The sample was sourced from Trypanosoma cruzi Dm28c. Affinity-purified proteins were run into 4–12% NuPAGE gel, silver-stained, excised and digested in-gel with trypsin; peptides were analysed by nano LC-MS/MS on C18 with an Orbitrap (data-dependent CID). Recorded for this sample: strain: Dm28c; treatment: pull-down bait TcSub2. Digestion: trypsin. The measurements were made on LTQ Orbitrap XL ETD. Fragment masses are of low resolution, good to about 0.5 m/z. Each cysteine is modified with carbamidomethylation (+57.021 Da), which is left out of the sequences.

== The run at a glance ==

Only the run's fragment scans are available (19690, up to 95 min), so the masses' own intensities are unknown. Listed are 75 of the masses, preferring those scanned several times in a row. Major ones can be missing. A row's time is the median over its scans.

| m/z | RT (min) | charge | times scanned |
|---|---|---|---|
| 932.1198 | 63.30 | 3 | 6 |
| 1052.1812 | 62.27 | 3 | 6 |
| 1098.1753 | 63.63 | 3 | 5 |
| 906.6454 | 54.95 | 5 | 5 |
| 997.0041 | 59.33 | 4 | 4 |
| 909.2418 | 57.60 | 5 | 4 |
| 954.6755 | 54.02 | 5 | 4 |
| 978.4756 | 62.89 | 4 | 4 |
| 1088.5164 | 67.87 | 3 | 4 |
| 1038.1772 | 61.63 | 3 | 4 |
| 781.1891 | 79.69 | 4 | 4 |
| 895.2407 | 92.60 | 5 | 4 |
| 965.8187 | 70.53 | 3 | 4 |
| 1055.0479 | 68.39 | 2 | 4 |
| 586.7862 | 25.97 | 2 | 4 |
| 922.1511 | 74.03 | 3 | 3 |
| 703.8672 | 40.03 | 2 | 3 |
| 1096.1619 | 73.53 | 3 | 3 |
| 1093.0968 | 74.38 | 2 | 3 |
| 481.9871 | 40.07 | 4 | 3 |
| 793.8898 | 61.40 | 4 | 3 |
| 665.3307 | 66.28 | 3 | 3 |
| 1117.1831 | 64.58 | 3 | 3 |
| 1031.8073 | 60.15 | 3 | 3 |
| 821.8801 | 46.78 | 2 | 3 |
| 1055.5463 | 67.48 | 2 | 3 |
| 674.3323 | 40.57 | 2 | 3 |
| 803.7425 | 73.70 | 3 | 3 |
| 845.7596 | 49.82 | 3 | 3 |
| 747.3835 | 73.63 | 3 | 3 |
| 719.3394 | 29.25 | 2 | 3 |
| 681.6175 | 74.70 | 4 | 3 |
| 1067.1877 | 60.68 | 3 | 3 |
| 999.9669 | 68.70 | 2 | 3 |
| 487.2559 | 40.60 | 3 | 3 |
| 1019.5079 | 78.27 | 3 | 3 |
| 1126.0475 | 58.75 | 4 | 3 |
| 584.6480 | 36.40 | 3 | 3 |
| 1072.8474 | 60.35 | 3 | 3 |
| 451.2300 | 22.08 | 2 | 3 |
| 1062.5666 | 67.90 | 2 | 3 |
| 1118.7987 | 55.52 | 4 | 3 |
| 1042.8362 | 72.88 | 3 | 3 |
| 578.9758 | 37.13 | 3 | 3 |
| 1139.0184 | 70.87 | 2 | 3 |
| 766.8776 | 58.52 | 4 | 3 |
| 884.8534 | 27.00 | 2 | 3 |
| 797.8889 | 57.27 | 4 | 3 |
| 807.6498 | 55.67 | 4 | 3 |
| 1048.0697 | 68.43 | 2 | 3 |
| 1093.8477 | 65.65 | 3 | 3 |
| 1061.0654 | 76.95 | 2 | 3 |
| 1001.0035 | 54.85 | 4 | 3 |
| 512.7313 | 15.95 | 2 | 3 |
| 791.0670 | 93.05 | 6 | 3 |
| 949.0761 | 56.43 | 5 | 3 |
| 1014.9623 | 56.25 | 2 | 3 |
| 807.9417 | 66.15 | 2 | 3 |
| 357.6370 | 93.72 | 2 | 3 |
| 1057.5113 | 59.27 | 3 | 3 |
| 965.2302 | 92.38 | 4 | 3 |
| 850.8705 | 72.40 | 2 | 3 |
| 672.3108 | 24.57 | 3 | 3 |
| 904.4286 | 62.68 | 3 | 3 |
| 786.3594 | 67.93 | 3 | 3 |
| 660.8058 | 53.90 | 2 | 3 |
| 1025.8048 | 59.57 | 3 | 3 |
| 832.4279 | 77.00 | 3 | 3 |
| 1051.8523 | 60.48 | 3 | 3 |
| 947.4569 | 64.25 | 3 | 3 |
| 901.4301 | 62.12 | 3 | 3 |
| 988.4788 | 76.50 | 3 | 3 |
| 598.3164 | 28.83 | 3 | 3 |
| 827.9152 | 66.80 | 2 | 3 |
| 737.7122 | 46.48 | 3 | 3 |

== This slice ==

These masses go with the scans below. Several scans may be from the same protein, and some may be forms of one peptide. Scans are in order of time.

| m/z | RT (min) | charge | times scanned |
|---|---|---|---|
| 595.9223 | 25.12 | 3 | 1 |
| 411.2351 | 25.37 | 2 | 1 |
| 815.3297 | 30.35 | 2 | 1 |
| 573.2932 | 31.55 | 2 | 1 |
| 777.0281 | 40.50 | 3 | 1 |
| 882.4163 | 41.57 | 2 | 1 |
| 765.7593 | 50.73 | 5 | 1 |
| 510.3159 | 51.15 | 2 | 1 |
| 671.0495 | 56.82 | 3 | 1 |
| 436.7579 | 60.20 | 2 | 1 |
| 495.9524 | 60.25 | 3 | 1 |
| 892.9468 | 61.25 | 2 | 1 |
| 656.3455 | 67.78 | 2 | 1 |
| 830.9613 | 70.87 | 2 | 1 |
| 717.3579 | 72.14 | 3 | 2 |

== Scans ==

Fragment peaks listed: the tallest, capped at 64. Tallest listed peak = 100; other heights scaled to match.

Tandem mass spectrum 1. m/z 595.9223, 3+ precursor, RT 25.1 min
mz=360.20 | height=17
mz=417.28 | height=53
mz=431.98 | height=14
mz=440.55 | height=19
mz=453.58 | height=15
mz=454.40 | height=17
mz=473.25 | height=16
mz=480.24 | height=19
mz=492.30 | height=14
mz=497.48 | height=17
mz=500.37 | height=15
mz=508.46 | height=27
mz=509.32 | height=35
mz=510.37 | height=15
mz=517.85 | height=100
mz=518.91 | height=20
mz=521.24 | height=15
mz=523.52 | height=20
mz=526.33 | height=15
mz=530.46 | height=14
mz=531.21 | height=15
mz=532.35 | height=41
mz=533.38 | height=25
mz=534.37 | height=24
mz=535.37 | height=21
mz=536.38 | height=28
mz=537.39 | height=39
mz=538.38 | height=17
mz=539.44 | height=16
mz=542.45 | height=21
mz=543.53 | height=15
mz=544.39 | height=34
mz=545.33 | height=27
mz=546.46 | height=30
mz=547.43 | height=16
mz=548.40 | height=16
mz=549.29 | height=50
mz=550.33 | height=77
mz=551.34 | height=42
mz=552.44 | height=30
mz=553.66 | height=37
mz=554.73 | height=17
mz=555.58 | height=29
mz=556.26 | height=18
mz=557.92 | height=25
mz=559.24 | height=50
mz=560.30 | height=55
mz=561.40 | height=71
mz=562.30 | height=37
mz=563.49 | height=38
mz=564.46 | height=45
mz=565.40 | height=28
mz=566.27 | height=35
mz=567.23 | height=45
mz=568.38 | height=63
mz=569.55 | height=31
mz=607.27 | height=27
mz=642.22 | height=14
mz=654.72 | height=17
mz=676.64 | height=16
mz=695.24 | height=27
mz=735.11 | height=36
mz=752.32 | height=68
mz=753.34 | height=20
Fragment assignments: 360.20 [y3], 417.28 [y4], 492.30 [b4], 517.85 [b9++], 526.33 [y10++], 546.46 [b10++], 607.27 [b5], 695.24 [y6], 752.32 [y7], 753.34 [y7 isotope]
Top candidate: RDYGDQGNQGDYGGQR [99%]
Protein: Putative mitochondrial oligo U binding protein TBRGG1 (C3747_89g134, A0A2V2WIW4)

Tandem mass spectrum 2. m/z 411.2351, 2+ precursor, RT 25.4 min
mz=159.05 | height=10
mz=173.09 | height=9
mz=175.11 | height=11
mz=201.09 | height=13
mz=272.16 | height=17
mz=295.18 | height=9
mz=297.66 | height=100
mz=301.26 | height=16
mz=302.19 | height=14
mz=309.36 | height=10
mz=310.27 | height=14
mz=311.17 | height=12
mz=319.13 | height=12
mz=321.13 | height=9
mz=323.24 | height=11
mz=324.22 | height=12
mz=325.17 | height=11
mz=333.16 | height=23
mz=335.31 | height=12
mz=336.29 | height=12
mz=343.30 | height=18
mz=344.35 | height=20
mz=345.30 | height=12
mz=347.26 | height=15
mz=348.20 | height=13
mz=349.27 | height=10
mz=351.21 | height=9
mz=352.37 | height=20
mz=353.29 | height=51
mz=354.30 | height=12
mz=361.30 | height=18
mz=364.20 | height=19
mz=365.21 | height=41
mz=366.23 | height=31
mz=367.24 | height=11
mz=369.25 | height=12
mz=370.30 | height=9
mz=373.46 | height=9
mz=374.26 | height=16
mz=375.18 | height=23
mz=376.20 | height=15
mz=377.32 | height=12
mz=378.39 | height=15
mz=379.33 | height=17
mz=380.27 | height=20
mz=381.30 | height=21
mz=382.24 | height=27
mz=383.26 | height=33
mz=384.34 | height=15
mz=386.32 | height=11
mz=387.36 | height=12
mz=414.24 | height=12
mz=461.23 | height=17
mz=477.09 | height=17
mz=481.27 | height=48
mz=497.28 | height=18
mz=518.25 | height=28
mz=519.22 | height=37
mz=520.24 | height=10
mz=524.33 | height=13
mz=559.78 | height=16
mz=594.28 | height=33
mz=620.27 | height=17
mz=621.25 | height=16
Fragment assignments: 175.11 [y1], 272.16 [y2], 297.66 [y5++], 382.24 [y3-H2O], 497.28 [y4], 594.28 [y5]
Top candidate: VGAPPQPR [90%]
Protein: RNA-binding protein (TCDM_01491, V5B929)

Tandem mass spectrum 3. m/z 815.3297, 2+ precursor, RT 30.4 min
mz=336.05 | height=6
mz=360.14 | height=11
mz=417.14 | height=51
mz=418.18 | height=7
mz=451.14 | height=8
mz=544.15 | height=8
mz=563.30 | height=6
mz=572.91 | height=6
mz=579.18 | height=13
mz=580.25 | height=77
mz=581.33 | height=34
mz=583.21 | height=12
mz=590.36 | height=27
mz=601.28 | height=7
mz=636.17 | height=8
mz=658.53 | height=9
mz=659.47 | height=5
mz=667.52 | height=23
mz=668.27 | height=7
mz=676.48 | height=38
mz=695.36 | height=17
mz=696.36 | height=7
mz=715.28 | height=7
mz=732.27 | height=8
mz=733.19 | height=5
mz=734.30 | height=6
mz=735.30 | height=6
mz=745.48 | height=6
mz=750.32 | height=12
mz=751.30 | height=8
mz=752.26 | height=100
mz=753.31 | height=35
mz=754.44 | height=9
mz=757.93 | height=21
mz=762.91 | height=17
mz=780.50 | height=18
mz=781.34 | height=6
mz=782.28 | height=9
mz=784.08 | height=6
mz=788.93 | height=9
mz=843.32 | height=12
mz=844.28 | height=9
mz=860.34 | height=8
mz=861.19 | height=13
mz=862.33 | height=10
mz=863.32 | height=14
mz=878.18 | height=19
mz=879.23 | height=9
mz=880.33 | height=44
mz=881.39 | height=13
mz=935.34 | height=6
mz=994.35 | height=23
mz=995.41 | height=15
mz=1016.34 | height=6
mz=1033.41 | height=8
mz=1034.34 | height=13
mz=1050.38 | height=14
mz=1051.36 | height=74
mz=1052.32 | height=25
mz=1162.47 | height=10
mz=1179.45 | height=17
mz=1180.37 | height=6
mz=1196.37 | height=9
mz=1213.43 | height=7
Compared with scan 1, the neutral mass is about 156.10 Da lighter. The peaks in common include scan 1's y3, y4, y6 and y7. Shifted by that mass: that scan's b4 to 336.05 (b3 here), b5 to 451.14 (b4 here).
Fragment assignments: 336.05 [b3], 360.14 [y3], 417.14 [y4], 418.18 [y4 isotope], 451.14 [b4], 563.30 [y5-NH3], 579.18 [b5], 580.25 [y5], 581.33 [y5 isotope], 590.36 [y11++], 636.17 [b6], 676.48 [y13++], 695.36 [y6], 696.36 [y6 isotope], 732.27 [b7-H2O], 734.30 [y7-H2O], 735.30 [y7-NH3], 750.32 [b7], 752.26 [y7], 753.31 [y7 isotope], 757.93 [y14++], 860.34 [b8-H2O], 861.19 [b8-NH3], 863.32 [y8-NH3], 878.18 [b8], 879.23 [b8 isotope], 880.33 [y8], 881.39 [y8 isotope], 935.34 [b9], 994.35 [y9], 995.41 [y9 isotope], 1033.41 [y10-H2O], 1034.34 [y10-NH3], 1050.38 [b10], 1051.36 [y10], 1052.32 [y10 isotope], 1162.47 [y11-NH3], 1179.45 [y11], 1180.37 [y11 isotope], 1196.37 [b11-NH3], 1213.43 [b11]
Top candidate: DYGDQGNQGDYGGQR [99%]
Protein: Putative mitochondrial oligo U binding protein TBRGG1 (C3747_89g134, A0A2V2WIW4)

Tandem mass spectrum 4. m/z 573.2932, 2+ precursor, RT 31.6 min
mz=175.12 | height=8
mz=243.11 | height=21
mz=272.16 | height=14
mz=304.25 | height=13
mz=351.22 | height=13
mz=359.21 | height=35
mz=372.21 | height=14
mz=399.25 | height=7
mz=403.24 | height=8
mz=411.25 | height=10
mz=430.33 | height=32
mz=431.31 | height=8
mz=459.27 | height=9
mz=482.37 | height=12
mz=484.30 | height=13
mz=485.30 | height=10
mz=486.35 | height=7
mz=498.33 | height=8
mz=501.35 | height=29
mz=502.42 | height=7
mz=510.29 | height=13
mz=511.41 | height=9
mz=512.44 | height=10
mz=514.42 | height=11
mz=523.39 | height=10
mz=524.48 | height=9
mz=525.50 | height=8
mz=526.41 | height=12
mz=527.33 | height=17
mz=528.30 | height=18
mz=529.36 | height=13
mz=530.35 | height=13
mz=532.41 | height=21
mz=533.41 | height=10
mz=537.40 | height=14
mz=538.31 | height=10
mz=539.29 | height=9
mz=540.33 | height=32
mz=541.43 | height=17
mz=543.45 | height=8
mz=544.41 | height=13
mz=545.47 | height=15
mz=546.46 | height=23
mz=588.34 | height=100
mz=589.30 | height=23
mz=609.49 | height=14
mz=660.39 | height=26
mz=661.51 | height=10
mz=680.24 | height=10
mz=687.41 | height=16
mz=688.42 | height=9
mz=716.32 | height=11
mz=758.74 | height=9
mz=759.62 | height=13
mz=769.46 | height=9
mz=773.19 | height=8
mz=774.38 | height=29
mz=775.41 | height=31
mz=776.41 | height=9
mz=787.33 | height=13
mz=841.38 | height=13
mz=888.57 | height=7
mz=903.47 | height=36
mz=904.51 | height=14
Fragment assignments: 175.12 [y1], 243.11 [b2], 272.16 [y2], 359.21 [y3], 372.21 [b3], 430.33 [y4], 459.27 [b4], 484.30 [y5-NH3], 501.35 [y5], 502.42 [y5 isotope], 540.33 [b5-H2O], 588.34 [y6], 589.30 [y6 isotope], 687.41 [y7], 688.42 [y7 isotope], 716.32 [b7], 769.46 [b8-H2O], 774.38 [y8], 787.33 [b8], 903.47 [y9], 904.51 [y9 isotope]
Top candidate: LEESVSAASPR [99%]
Protein: Putative mitochondrial oligo U binding protein TBRGG1 (C3747_89g134, A0A2V2WIW4)

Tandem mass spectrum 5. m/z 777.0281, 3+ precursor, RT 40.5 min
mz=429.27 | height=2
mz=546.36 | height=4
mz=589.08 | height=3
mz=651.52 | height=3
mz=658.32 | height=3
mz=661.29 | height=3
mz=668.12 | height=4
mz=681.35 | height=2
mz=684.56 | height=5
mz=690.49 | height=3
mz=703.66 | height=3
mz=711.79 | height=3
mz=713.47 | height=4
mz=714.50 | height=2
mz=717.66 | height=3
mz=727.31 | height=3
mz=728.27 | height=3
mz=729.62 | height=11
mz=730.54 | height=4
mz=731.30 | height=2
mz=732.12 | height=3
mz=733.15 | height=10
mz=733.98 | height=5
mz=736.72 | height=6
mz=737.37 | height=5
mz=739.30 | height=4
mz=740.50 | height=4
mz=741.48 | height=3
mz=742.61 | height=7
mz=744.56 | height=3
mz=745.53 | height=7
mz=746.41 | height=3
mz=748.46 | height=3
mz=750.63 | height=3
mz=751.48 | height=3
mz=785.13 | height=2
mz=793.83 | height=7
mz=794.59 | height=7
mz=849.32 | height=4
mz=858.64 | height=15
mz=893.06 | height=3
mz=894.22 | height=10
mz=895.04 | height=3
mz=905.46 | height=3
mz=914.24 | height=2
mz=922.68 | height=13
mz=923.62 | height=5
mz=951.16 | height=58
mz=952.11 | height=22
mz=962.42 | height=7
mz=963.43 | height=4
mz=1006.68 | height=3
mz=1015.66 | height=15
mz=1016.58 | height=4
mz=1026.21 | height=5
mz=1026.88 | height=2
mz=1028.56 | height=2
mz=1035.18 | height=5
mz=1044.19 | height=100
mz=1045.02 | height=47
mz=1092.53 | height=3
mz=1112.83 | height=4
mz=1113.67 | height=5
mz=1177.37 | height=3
Fragment assignments: 429.27 [b4], 661.29 [y6], 729.62 [y13++], 733.15 [y21-H2O+++], 858.64 [y15++], 894.22 [y16++], 905.46 [y8], 922.68 [y17++], 951.16 [y18++], 962.42 [y9], 963.43 [y9 isotope], 1015.66 [y19++], 1028.56 [b10], 1044.19 [y20++]
Top candidate: NQGEGGAEERPLEGPFDEQAAK [99%]
Protein: a variant or close relative of Putative mitochondrial oligo U binding protein TBRGG1 (C3747_89g134, A0A2V2WIW4)

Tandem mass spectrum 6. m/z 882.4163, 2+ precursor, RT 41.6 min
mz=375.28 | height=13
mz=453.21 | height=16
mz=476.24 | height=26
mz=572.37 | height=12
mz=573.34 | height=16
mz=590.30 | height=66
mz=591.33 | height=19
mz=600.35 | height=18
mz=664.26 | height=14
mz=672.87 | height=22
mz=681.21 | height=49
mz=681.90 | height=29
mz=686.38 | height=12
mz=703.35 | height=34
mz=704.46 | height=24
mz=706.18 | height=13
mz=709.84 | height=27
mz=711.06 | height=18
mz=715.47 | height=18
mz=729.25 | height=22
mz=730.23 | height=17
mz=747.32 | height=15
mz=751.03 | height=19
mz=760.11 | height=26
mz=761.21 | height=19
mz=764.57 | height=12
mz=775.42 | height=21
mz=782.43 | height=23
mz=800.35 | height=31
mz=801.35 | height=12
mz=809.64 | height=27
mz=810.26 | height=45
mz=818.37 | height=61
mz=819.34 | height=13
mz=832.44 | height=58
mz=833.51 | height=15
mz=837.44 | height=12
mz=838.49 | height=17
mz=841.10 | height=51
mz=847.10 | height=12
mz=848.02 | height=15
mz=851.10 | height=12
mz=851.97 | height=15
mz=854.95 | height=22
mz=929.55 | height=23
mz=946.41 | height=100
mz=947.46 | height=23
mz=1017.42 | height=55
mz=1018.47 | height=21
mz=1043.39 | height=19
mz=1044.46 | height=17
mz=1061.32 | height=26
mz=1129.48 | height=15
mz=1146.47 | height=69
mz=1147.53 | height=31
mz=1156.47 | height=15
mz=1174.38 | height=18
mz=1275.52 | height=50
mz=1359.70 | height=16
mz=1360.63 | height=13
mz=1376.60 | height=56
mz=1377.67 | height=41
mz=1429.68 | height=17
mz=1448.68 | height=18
Fragment assignments: 375.28 [y3], 476.24 [y4], 590.30 [y5], 591.33 [y5 isotope], 703.35 [y6], 729.25 [b8-H2O], 747.32 [b8], 760.11 [y14++], 800.35 [b9-H2O], 801.35 [b9-H2O isotope], 818.37 [b9], 819.34 [b9 isotope], 832.44 [y7], 833.51 [y7 isotope], 946.41 [y8], 947.46 [y8 isotope], 1017.42 [y9], 1018.47 [y9 isotope], 1043.39 [b11-H2O], 1061.32 [b11], 1129.48 [y10-NH3], 1146.47 [y10], 1147.53 [y10 isotope], 1156.47 [b12-H2O], 1174.38 [b12], 1275.52 [y11], 1376.60 [y12], 1377.67 [y12 isotope], 1429.68 [y13-H2O]
Top candidate: SSAAATEEANELNTDLK [99%]
Protein: Uncharacterized protein (TCDM_08046, V5AT73)

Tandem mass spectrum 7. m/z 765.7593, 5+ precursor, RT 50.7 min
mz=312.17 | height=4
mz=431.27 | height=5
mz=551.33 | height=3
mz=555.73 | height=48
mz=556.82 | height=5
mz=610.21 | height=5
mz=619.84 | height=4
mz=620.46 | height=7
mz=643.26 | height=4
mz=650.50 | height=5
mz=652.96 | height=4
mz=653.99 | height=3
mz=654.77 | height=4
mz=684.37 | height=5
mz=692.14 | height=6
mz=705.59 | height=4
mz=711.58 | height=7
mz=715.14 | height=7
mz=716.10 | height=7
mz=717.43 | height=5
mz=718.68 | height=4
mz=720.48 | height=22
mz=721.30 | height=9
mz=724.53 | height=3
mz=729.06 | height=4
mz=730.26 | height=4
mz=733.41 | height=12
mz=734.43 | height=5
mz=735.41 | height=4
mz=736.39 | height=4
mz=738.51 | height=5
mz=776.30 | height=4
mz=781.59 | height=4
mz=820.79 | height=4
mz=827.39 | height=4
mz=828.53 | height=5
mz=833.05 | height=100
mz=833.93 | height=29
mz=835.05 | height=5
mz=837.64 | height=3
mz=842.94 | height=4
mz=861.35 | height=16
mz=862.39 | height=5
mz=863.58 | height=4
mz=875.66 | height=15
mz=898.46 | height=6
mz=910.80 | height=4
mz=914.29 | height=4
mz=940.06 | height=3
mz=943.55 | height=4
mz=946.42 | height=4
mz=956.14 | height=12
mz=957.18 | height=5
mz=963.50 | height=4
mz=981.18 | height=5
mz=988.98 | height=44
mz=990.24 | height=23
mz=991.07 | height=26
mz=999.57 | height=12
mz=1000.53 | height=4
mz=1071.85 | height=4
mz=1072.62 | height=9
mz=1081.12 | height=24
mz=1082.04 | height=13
Fragment assignments: 312.17 [y2], 684.37 [y6], 720.48 [y15++ or a7], 833.05 [y17++], 861.35 [b8], 862.39 [b8 isotope], 875.66 [y26+++], 956.14 [b19++], 988.98 [y30+++], 999.57 [b20++], 1081.12 [b21++]
Top candidate: DDHAPVLLPGADPHGYPASSYPQGPYGGAVGPEAGDHR [90%]
Protein: RNA-binding protein (TCDM_01491, V5B929)

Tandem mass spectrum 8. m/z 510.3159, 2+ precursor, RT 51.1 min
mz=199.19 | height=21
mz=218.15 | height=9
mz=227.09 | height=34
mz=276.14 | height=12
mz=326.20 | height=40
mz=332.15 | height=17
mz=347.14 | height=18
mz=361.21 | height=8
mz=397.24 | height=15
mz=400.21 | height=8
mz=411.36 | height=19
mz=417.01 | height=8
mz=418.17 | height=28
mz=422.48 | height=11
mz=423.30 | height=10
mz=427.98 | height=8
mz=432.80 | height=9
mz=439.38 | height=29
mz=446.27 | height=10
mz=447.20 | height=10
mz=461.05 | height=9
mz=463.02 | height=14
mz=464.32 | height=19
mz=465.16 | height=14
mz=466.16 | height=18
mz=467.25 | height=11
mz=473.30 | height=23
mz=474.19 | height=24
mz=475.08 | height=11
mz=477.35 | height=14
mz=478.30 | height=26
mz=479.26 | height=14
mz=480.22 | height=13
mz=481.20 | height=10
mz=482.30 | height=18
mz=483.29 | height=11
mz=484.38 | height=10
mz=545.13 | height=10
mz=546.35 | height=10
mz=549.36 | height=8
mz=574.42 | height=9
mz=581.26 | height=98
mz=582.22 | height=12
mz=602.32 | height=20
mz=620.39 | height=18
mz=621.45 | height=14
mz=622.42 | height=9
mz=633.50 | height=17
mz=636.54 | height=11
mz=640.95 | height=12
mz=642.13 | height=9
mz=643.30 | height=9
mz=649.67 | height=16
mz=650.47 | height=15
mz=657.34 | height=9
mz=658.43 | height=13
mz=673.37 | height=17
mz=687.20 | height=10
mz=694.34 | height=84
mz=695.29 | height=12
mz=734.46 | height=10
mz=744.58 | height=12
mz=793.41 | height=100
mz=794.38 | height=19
Fragment assignments: 199.19 [a2], 227.09 [b2], 276.14 [y2], 326.20 [b3], 347.14 [y3], 400.21 [y4-H2O], 418.17 [y4], 581.26 [y5], 582.22 [y5 isotope], 602.32 [b5], 673.37 [b6], 694.34 [y6], 695.29 [y6 isotope], 793.41 [y7], 794.38 [y7 isotope]
Top candidate: LLVLYAATR [99%]
Protein: RNA-binding protein (TCDM_01491, V5B929)

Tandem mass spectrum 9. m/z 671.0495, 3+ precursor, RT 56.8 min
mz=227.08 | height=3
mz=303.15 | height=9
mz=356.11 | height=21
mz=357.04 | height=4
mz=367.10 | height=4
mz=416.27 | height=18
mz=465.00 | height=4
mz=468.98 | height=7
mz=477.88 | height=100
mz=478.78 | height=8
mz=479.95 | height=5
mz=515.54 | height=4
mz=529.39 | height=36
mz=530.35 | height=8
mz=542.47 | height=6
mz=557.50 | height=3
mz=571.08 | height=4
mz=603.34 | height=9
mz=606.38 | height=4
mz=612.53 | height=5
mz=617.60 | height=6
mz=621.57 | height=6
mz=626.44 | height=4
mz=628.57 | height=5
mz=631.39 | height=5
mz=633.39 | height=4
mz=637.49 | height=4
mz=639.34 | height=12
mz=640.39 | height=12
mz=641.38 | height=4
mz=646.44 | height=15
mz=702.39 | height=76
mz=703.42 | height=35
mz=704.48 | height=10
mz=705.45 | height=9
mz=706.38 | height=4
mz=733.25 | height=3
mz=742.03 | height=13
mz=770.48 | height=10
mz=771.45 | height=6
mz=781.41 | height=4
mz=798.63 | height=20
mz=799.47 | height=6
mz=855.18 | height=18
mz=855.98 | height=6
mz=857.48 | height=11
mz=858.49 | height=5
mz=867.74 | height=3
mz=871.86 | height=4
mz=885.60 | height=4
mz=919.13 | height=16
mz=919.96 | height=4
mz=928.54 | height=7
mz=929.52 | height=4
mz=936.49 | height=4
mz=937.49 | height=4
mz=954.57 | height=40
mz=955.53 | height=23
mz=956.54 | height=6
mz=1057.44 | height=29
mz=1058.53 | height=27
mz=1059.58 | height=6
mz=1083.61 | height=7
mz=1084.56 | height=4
Fragment assignments: 303.15 [y2], 416.27 [y3], 477.88 [y8++], 529.39 [y4 or b10++], 542.47 [y9++], 603.34 [b6], 639.34 [y5-H2O], 646.44 [y11-H2O++], 702.39 [b7], 703.42 [b7 isotope], 742.03 [b14++], 770.48 [y6], 781.41 [b8-H2O], 798.63 [b15++], 855.18 [b16++], 857.48 [y7], 858.49 [y7 isotope], 919.13 [b17++], 928.54 [b9], 929.52 [b9 isotope], 936.49 [y8-H2O], 937.49 [y8-NH3], 954.57 [y8], 955.53 [y8 isotope], 1057.44 [b10], 1083.61 [y9], 1084.56 [y9 isotope]
Top candidate: AAPHLLVPEEPSLQLIQR [99%]
Protein: a variant or close relative of Putative mitochondrial oligo U binding protein TBRGG1 (C3747_89g134, A0A2V2WIW4)

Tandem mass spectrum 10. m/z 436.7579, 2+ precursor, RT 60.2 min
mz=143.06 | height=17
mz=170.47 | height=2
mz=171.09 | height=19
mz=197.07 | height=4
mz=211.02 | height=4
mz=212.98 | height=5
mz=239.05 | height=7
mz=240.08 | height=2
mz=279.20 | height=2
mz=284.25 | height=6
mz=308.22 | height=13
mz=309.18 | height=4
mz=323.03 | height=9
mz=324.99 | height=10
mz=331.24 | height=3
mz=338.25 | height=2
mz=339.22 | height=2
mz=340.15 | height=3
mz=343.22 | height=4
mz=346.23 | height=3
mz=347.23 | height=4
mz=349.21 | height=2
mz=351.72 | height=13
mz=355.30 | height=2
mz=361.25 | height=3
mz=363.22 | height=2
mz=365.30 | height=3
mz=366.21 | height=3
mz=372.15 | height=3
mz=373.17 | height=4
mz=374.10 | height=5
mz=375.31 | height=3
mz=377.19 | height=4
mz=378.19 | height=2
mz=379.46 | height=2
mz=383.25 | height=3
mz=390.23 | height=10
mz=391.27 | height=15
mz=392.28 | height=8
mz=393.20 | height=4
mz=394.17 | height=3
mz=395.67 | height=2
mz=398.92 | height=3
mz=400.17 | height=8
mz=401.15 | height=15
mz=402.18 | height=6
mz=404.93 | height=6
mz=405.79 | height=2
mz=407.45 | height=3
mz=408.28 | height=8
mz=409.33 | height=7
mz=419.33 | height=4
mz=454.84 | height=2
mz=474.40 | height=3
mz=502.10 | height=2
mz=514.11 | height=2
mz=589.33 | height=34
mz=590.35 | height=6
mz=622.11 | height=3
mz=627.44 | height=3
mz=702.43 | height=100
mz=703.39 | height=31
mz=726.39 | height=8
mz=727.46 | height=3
Fragment assignments: 143.06 [a2], 171.09 [b2], 284.25 [b3], 351.72 [y6++], 408.28 [y7++], 474.40 [y4], 589.33 [y5], 590.35 [y5 isotope], 627.44 [b6], 702.43 [y6], 703.39 [y6 isotope], 726.39 [b7], 727.46 [b7 isotope]
Top candidate: GLLDDLVK [99%]
Protein: Uncharacterized protein (TCDM_08046, V5AT73)

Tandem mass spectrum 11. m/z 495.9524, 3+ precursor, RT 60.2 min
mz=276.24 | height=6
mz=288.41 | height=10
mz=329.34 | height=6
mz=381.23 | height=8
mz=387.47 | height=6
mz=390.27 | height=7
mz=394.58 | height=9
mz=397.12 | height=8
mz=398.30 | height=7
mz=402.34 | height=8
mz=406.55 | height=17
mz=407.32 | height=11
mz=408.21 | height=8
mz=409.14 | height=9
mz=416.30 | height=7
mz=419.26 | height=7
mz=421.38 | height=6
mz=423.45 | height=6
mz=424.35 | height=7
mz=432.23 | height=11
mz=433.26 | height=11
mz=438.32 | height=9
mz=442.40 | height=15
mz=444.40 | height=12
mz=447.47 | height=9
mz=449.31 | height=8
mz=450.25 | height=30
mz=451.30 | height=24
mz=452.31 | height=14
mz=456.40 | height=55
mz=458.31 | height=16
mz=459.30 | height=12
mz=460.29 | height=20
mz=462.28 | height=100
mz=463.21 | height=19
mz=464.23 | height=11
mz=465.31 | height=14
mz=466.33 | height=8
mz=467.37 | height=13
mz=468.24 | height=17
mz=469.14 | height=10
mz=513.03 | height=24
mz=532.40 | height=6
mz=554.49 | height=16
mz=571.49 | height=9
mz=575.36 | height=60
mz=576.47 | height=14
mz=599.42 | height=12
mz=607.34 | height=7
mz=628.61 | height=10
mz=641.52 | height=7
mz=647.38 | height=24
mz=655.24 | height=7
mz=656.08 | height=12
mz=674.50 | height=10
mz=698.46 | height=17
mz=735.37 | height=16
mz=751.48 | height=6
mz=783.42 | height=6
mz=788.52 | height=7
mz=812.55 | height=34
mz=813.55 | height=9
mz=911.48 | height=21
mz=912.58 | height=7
Fragment assignments: 276.24 [y2], 288.41 [y4++], 329.34 [a3], 444.40 [y7++], 447.47 [b8-H2O++], 456.40 [b8++], 458.31 [a4], 462.28 [y3], 463.21 [y3 isotope], 468.24 [b4-H2O], 513.03 [b9++], 575.36 [y4], 576.47 [y4 isotope], 599.42 [b5], 647.38 [b11-H2O++], 674.50 [y5], 698.46 [b6], 788.52 [y6], 812.55 [b7], 813.55 [b7 isotope], 911.48 [b8], 912.58 [b8 isotope]
Top candidate: KLDELVNVLWTR [99%]
Protein: Putative mitochondrial oligo U binding protein TBRGG1 (C3747_89g134, A0A2V2WIW4)

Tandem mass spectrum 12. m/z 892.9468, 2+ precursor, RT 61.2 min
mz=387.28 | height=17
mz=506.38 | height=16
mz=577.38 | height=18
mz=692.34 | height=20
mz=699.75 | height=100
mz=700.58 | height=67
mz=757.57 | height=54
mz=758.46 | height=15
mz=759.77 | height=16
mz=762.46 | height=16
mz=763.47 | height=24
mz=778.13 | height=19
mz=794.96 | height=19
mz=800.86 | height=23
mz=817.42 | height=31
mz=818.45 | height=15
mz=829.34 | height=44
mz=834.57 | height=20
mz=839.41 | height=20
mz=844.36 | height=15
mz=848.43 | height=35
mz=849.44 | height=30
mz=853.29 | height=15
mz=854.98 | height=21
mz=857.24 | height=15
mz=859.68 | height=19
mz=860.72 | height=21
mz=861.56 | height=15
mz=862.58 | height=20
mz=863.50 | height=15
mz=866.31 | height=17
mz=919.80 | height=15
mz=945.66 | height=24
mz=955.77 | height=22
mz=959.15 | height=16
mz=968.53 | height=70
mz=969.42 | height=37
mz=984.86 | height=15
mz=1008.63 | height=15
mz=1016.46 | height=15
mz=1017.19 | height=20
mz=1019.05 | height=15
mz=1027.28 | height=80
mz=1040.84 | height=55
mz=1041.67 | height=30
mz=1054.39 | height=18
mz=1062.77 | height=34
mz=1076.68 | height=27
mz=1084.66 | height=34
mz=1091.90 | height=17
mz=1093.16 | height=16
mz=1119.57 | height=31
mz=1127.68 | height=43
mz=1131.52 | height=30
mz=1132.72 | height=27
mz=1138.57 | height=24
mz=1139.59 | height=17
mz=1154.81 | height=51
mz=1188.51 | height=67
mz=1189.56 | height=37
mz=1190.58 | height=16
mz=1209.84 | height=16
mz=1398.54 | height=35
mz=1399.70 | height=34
Fragment assignments: no assignments
Top candidate: none found

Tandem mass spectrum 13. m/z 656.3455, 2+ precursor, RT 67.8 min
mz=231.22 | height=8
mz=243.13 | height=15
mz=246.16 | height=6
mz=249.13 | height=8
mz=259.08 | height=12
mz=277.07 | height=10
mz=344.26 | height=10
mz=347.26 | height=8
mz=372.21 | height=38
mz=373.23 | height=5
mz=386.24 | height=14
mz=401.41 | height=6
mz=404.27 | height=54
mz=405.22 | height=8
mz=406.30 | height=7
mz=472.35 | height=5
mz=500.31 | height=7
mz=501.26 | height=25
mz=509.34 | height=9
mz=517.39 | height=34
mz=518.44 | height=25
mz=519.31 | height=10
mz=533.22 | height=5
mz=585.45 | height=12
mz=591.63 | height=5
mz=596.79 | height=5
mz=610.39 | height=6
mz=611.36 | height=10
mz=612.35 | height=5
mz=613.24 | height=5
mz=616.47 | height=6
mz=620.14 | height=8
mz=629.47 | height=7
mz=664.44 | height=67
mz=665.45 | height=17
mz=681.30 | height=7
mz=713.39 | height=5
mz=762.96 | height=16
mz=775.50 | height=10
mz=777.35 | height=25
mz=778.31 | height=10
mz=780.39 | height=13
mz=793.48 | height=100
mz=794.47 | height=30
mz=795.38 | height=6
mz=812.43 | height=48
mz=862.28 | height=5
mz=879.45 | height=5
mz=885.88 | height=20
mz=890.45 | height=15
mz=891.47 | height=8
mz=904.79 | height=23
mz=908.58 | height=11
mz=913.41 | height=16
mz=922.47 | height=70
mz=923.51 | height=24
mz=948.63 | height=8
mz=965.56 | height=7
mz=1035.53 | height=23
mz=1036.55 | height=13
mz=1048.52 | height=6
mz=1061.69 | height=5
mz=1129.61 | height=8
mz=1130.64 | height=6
Fragment assignments: 246.16 [y2], 249.13 [a2], 259.08 [b2-H2O], 277.07 [b2], 347.26 [y3], 372.21 [b3-H2O], 386.24 [y4-H2O], 404.27 [y4], 405.22 [y4 isotope], 500.31 [y5-NH3], 501.26 [b4-H2O], 509.34 [y9-H2O++], 517.39 [y5], 519.31 [b4], 664.44 [y6], 665.45 [y6 isotope], 775.50 [y7-H2O], 777.35 [b6-H2O], 778.31 [b6-H2O isotope], 793.48 [y7], 794.47 [y7 isotope], 795.38 [b6], 890.45 [b7-H2O], 908.58 [b7], 922.47 [y8], 923.51 [y8 isotope], 965.56 [b8], 1035.53 [y9], 1036.55 [y9 isotope], 1048.52 [b9-H2O]
Top candidate: EFLEEFLGTVK [99%]
Protein: Putative mitochondrial oligo U binding protein TBRGG1 (C3747_89g134, A0A2V2WIW4)

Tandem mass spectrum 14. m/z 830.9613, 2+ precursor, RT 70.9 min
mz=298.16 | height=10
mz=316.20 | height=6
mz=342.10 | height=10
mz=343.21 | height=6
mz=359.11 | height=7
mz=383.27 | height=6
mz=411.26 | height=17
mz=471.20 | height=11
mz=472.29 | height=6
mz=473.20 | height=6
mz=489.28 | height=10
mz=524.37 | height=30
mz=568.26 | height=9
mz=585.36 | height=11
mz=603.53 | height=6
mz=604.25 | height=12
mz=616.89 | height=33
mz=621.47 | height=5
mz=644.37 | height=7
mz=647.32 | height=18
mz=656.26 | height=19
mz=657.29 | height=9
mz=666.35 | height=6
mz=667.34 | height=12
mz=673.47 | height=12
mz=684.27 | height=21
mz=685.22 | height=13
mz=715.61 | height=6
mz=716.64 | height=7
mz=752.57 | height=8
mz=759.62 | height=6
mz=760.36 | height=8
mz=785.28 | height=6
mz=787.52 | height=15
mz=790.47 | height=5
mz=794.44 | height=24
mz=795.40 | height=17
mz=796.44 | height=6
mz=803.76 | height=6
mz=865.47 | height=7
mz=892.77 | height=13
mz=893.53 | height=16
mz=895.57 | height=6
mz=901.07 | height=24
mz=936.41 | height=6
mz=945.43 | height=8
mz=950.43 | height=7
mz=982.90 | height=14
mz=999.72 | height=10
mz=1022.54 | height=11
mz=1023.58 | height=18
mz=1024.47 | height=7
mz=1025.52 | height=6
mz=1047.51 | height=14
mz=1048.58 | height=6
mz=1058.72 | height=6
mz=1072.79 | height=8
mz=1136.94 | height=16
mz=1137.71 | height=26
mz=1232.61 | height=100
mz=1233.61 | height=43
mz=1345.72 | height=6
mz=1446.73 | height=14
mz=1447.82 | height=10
Fragment assignments: 298.16 [b3-H2O], 316.20 [b3], 411.26 [b4-H2O], 568.26 [y10++], 616.89 [y11++], 621.47 [b6-H2O], 647.32 [y6], 673.47 [y12++], 794.44 [y7], 893.53 [y8], 1022.54 [y9], 1232.61 [y11], 1233.61 [y11 isotope], 1345.72 [y12], 1446.73 [y13], 1447.82 [y13 isotope]
Top candidate: TITLPIEVFGELNSK [99%]
Protein: Uncharacterized protein (TCDM_08046, V5AT73)

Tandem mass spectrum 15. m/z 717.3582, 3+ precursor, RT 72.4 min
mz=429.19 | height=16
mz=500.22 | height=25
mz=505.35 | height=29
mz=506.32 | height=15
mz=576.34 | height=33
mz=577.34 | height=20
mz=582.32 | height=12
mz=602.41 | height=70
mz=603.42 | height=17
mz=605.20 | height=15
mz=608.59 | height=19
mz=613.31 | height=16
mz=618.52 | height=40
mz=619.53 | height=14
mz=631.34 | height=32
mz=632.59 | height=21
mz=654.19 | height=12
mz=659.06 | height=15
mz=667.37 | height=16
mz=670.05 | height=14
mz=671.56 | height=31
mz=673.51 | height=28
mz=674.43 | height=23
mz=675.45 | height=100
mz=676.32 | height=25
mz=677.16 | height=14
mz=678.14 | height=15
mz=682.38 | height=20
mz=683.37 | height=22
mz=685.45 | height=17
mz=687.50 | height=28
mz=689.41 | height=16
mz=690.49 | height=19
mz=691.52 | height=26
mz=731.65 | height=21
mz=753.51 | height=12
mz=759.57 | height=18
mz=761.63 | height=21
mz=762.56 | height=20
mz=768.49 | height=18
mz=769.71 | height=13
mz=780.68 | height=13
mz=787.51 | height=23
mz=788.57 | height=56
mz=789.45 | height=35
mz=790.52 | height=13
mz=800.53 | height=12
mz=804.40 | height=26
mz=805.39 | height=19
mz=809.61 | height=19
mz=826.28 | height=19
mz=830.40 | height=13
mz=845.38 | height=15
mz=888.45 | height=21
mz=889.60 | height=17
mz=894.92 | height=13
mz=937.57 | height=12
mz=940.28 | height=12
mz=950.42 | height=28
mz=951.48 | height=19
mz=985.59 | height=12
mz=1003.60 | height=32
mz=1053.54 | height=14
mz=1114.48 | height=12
Fragment assignments: no assignments
Top candidate: none found

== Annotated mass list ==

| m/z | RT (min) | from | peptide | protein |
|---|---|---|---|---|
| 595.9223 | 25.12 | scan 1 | RDYGDQGNQGDYGGQR | Putative mitochondrial oligo U binding protein TBRGG1 (A0A2V2WIW4) |
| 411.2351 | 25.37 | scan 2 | VGAPPQPR | RNA-binding protein (V5B929) |
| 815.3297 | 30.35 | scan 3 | DYGDQGNQGDYGGQR | Putative mitochondrial oligo U binding protein TBRGG1 (A0A2V2WIW4) |
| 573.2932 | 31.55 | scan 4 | LEESVSAASPR | Putative mitochondrial oligo U binding protein TBRGG1 (A0A2V2WIW4) |
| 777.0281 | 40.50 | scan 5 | NQGEGGAEERPLEGPFDEQAAK | a variant or close relative of Putative mitochondrial oligo U binding protein TBRGG1 (A0A2V2WIW4) |
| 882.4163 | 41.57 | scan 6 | SSAAATEEANELNTDLK | Uncharacterized protein (V5AT73) |
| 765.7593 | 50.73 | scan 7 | DDHAPVLLPGADPHGYPASSYPQGPYGGAVGPEAGDHR | RNA-binding protein (V5B929) |
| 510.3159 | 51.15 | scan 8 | LLVLYAATR | RNA-binding protein (V5B929) |
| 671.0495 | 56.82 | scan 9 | AAPHLLVPEEPSLQLIQR | a variant or close relative of Putative mitochondrial oligo U binding protein TBRGG1 (A0A2V2WIW4) |
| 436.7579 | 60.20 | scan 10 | GLLDDLVK | Uncharacterized protein (V5AT73) |
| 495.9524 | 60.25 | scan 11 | KLDELVNVLWTR | Putative mitochondrial oligo U binding protein TBRGG1 (A0A2V2WIW4) |
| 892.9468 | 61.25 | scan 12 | no label | - |
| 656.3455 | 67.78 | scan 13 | EFLEEFLGTVK | Putative mitochondrial oligo U binding protein TBRGG1 (A0A2V2WIW4) |
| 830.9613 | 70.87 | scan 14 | TITLPIEVFGELNSK | Uncharacterized protein (V5AT73) |
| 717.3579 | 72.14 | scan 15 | no label | - |

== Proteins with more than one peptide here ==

- Scans 1, 3, 4, 5, 9, 11 and 13: 7 peptides of Putative mitochondrial oligo U binding protein TBRGG1 (C3747_89g134, A0A2V2WIW4) or of its close relatives.
- Scans 2, 7 and 8: 3 peptides of RNA-binding protein (TCDM_01491, V5B929). These scans cover residues 52-59, 130-167 and 646-654 of its 746 residues.
- Scans 6, 10 and 14: 3 peptides of Uncharacterized protein (TCDM_08046, V5AT73). These scans cover residues 64-78, 105-121 and 175-182 of its 404 residues.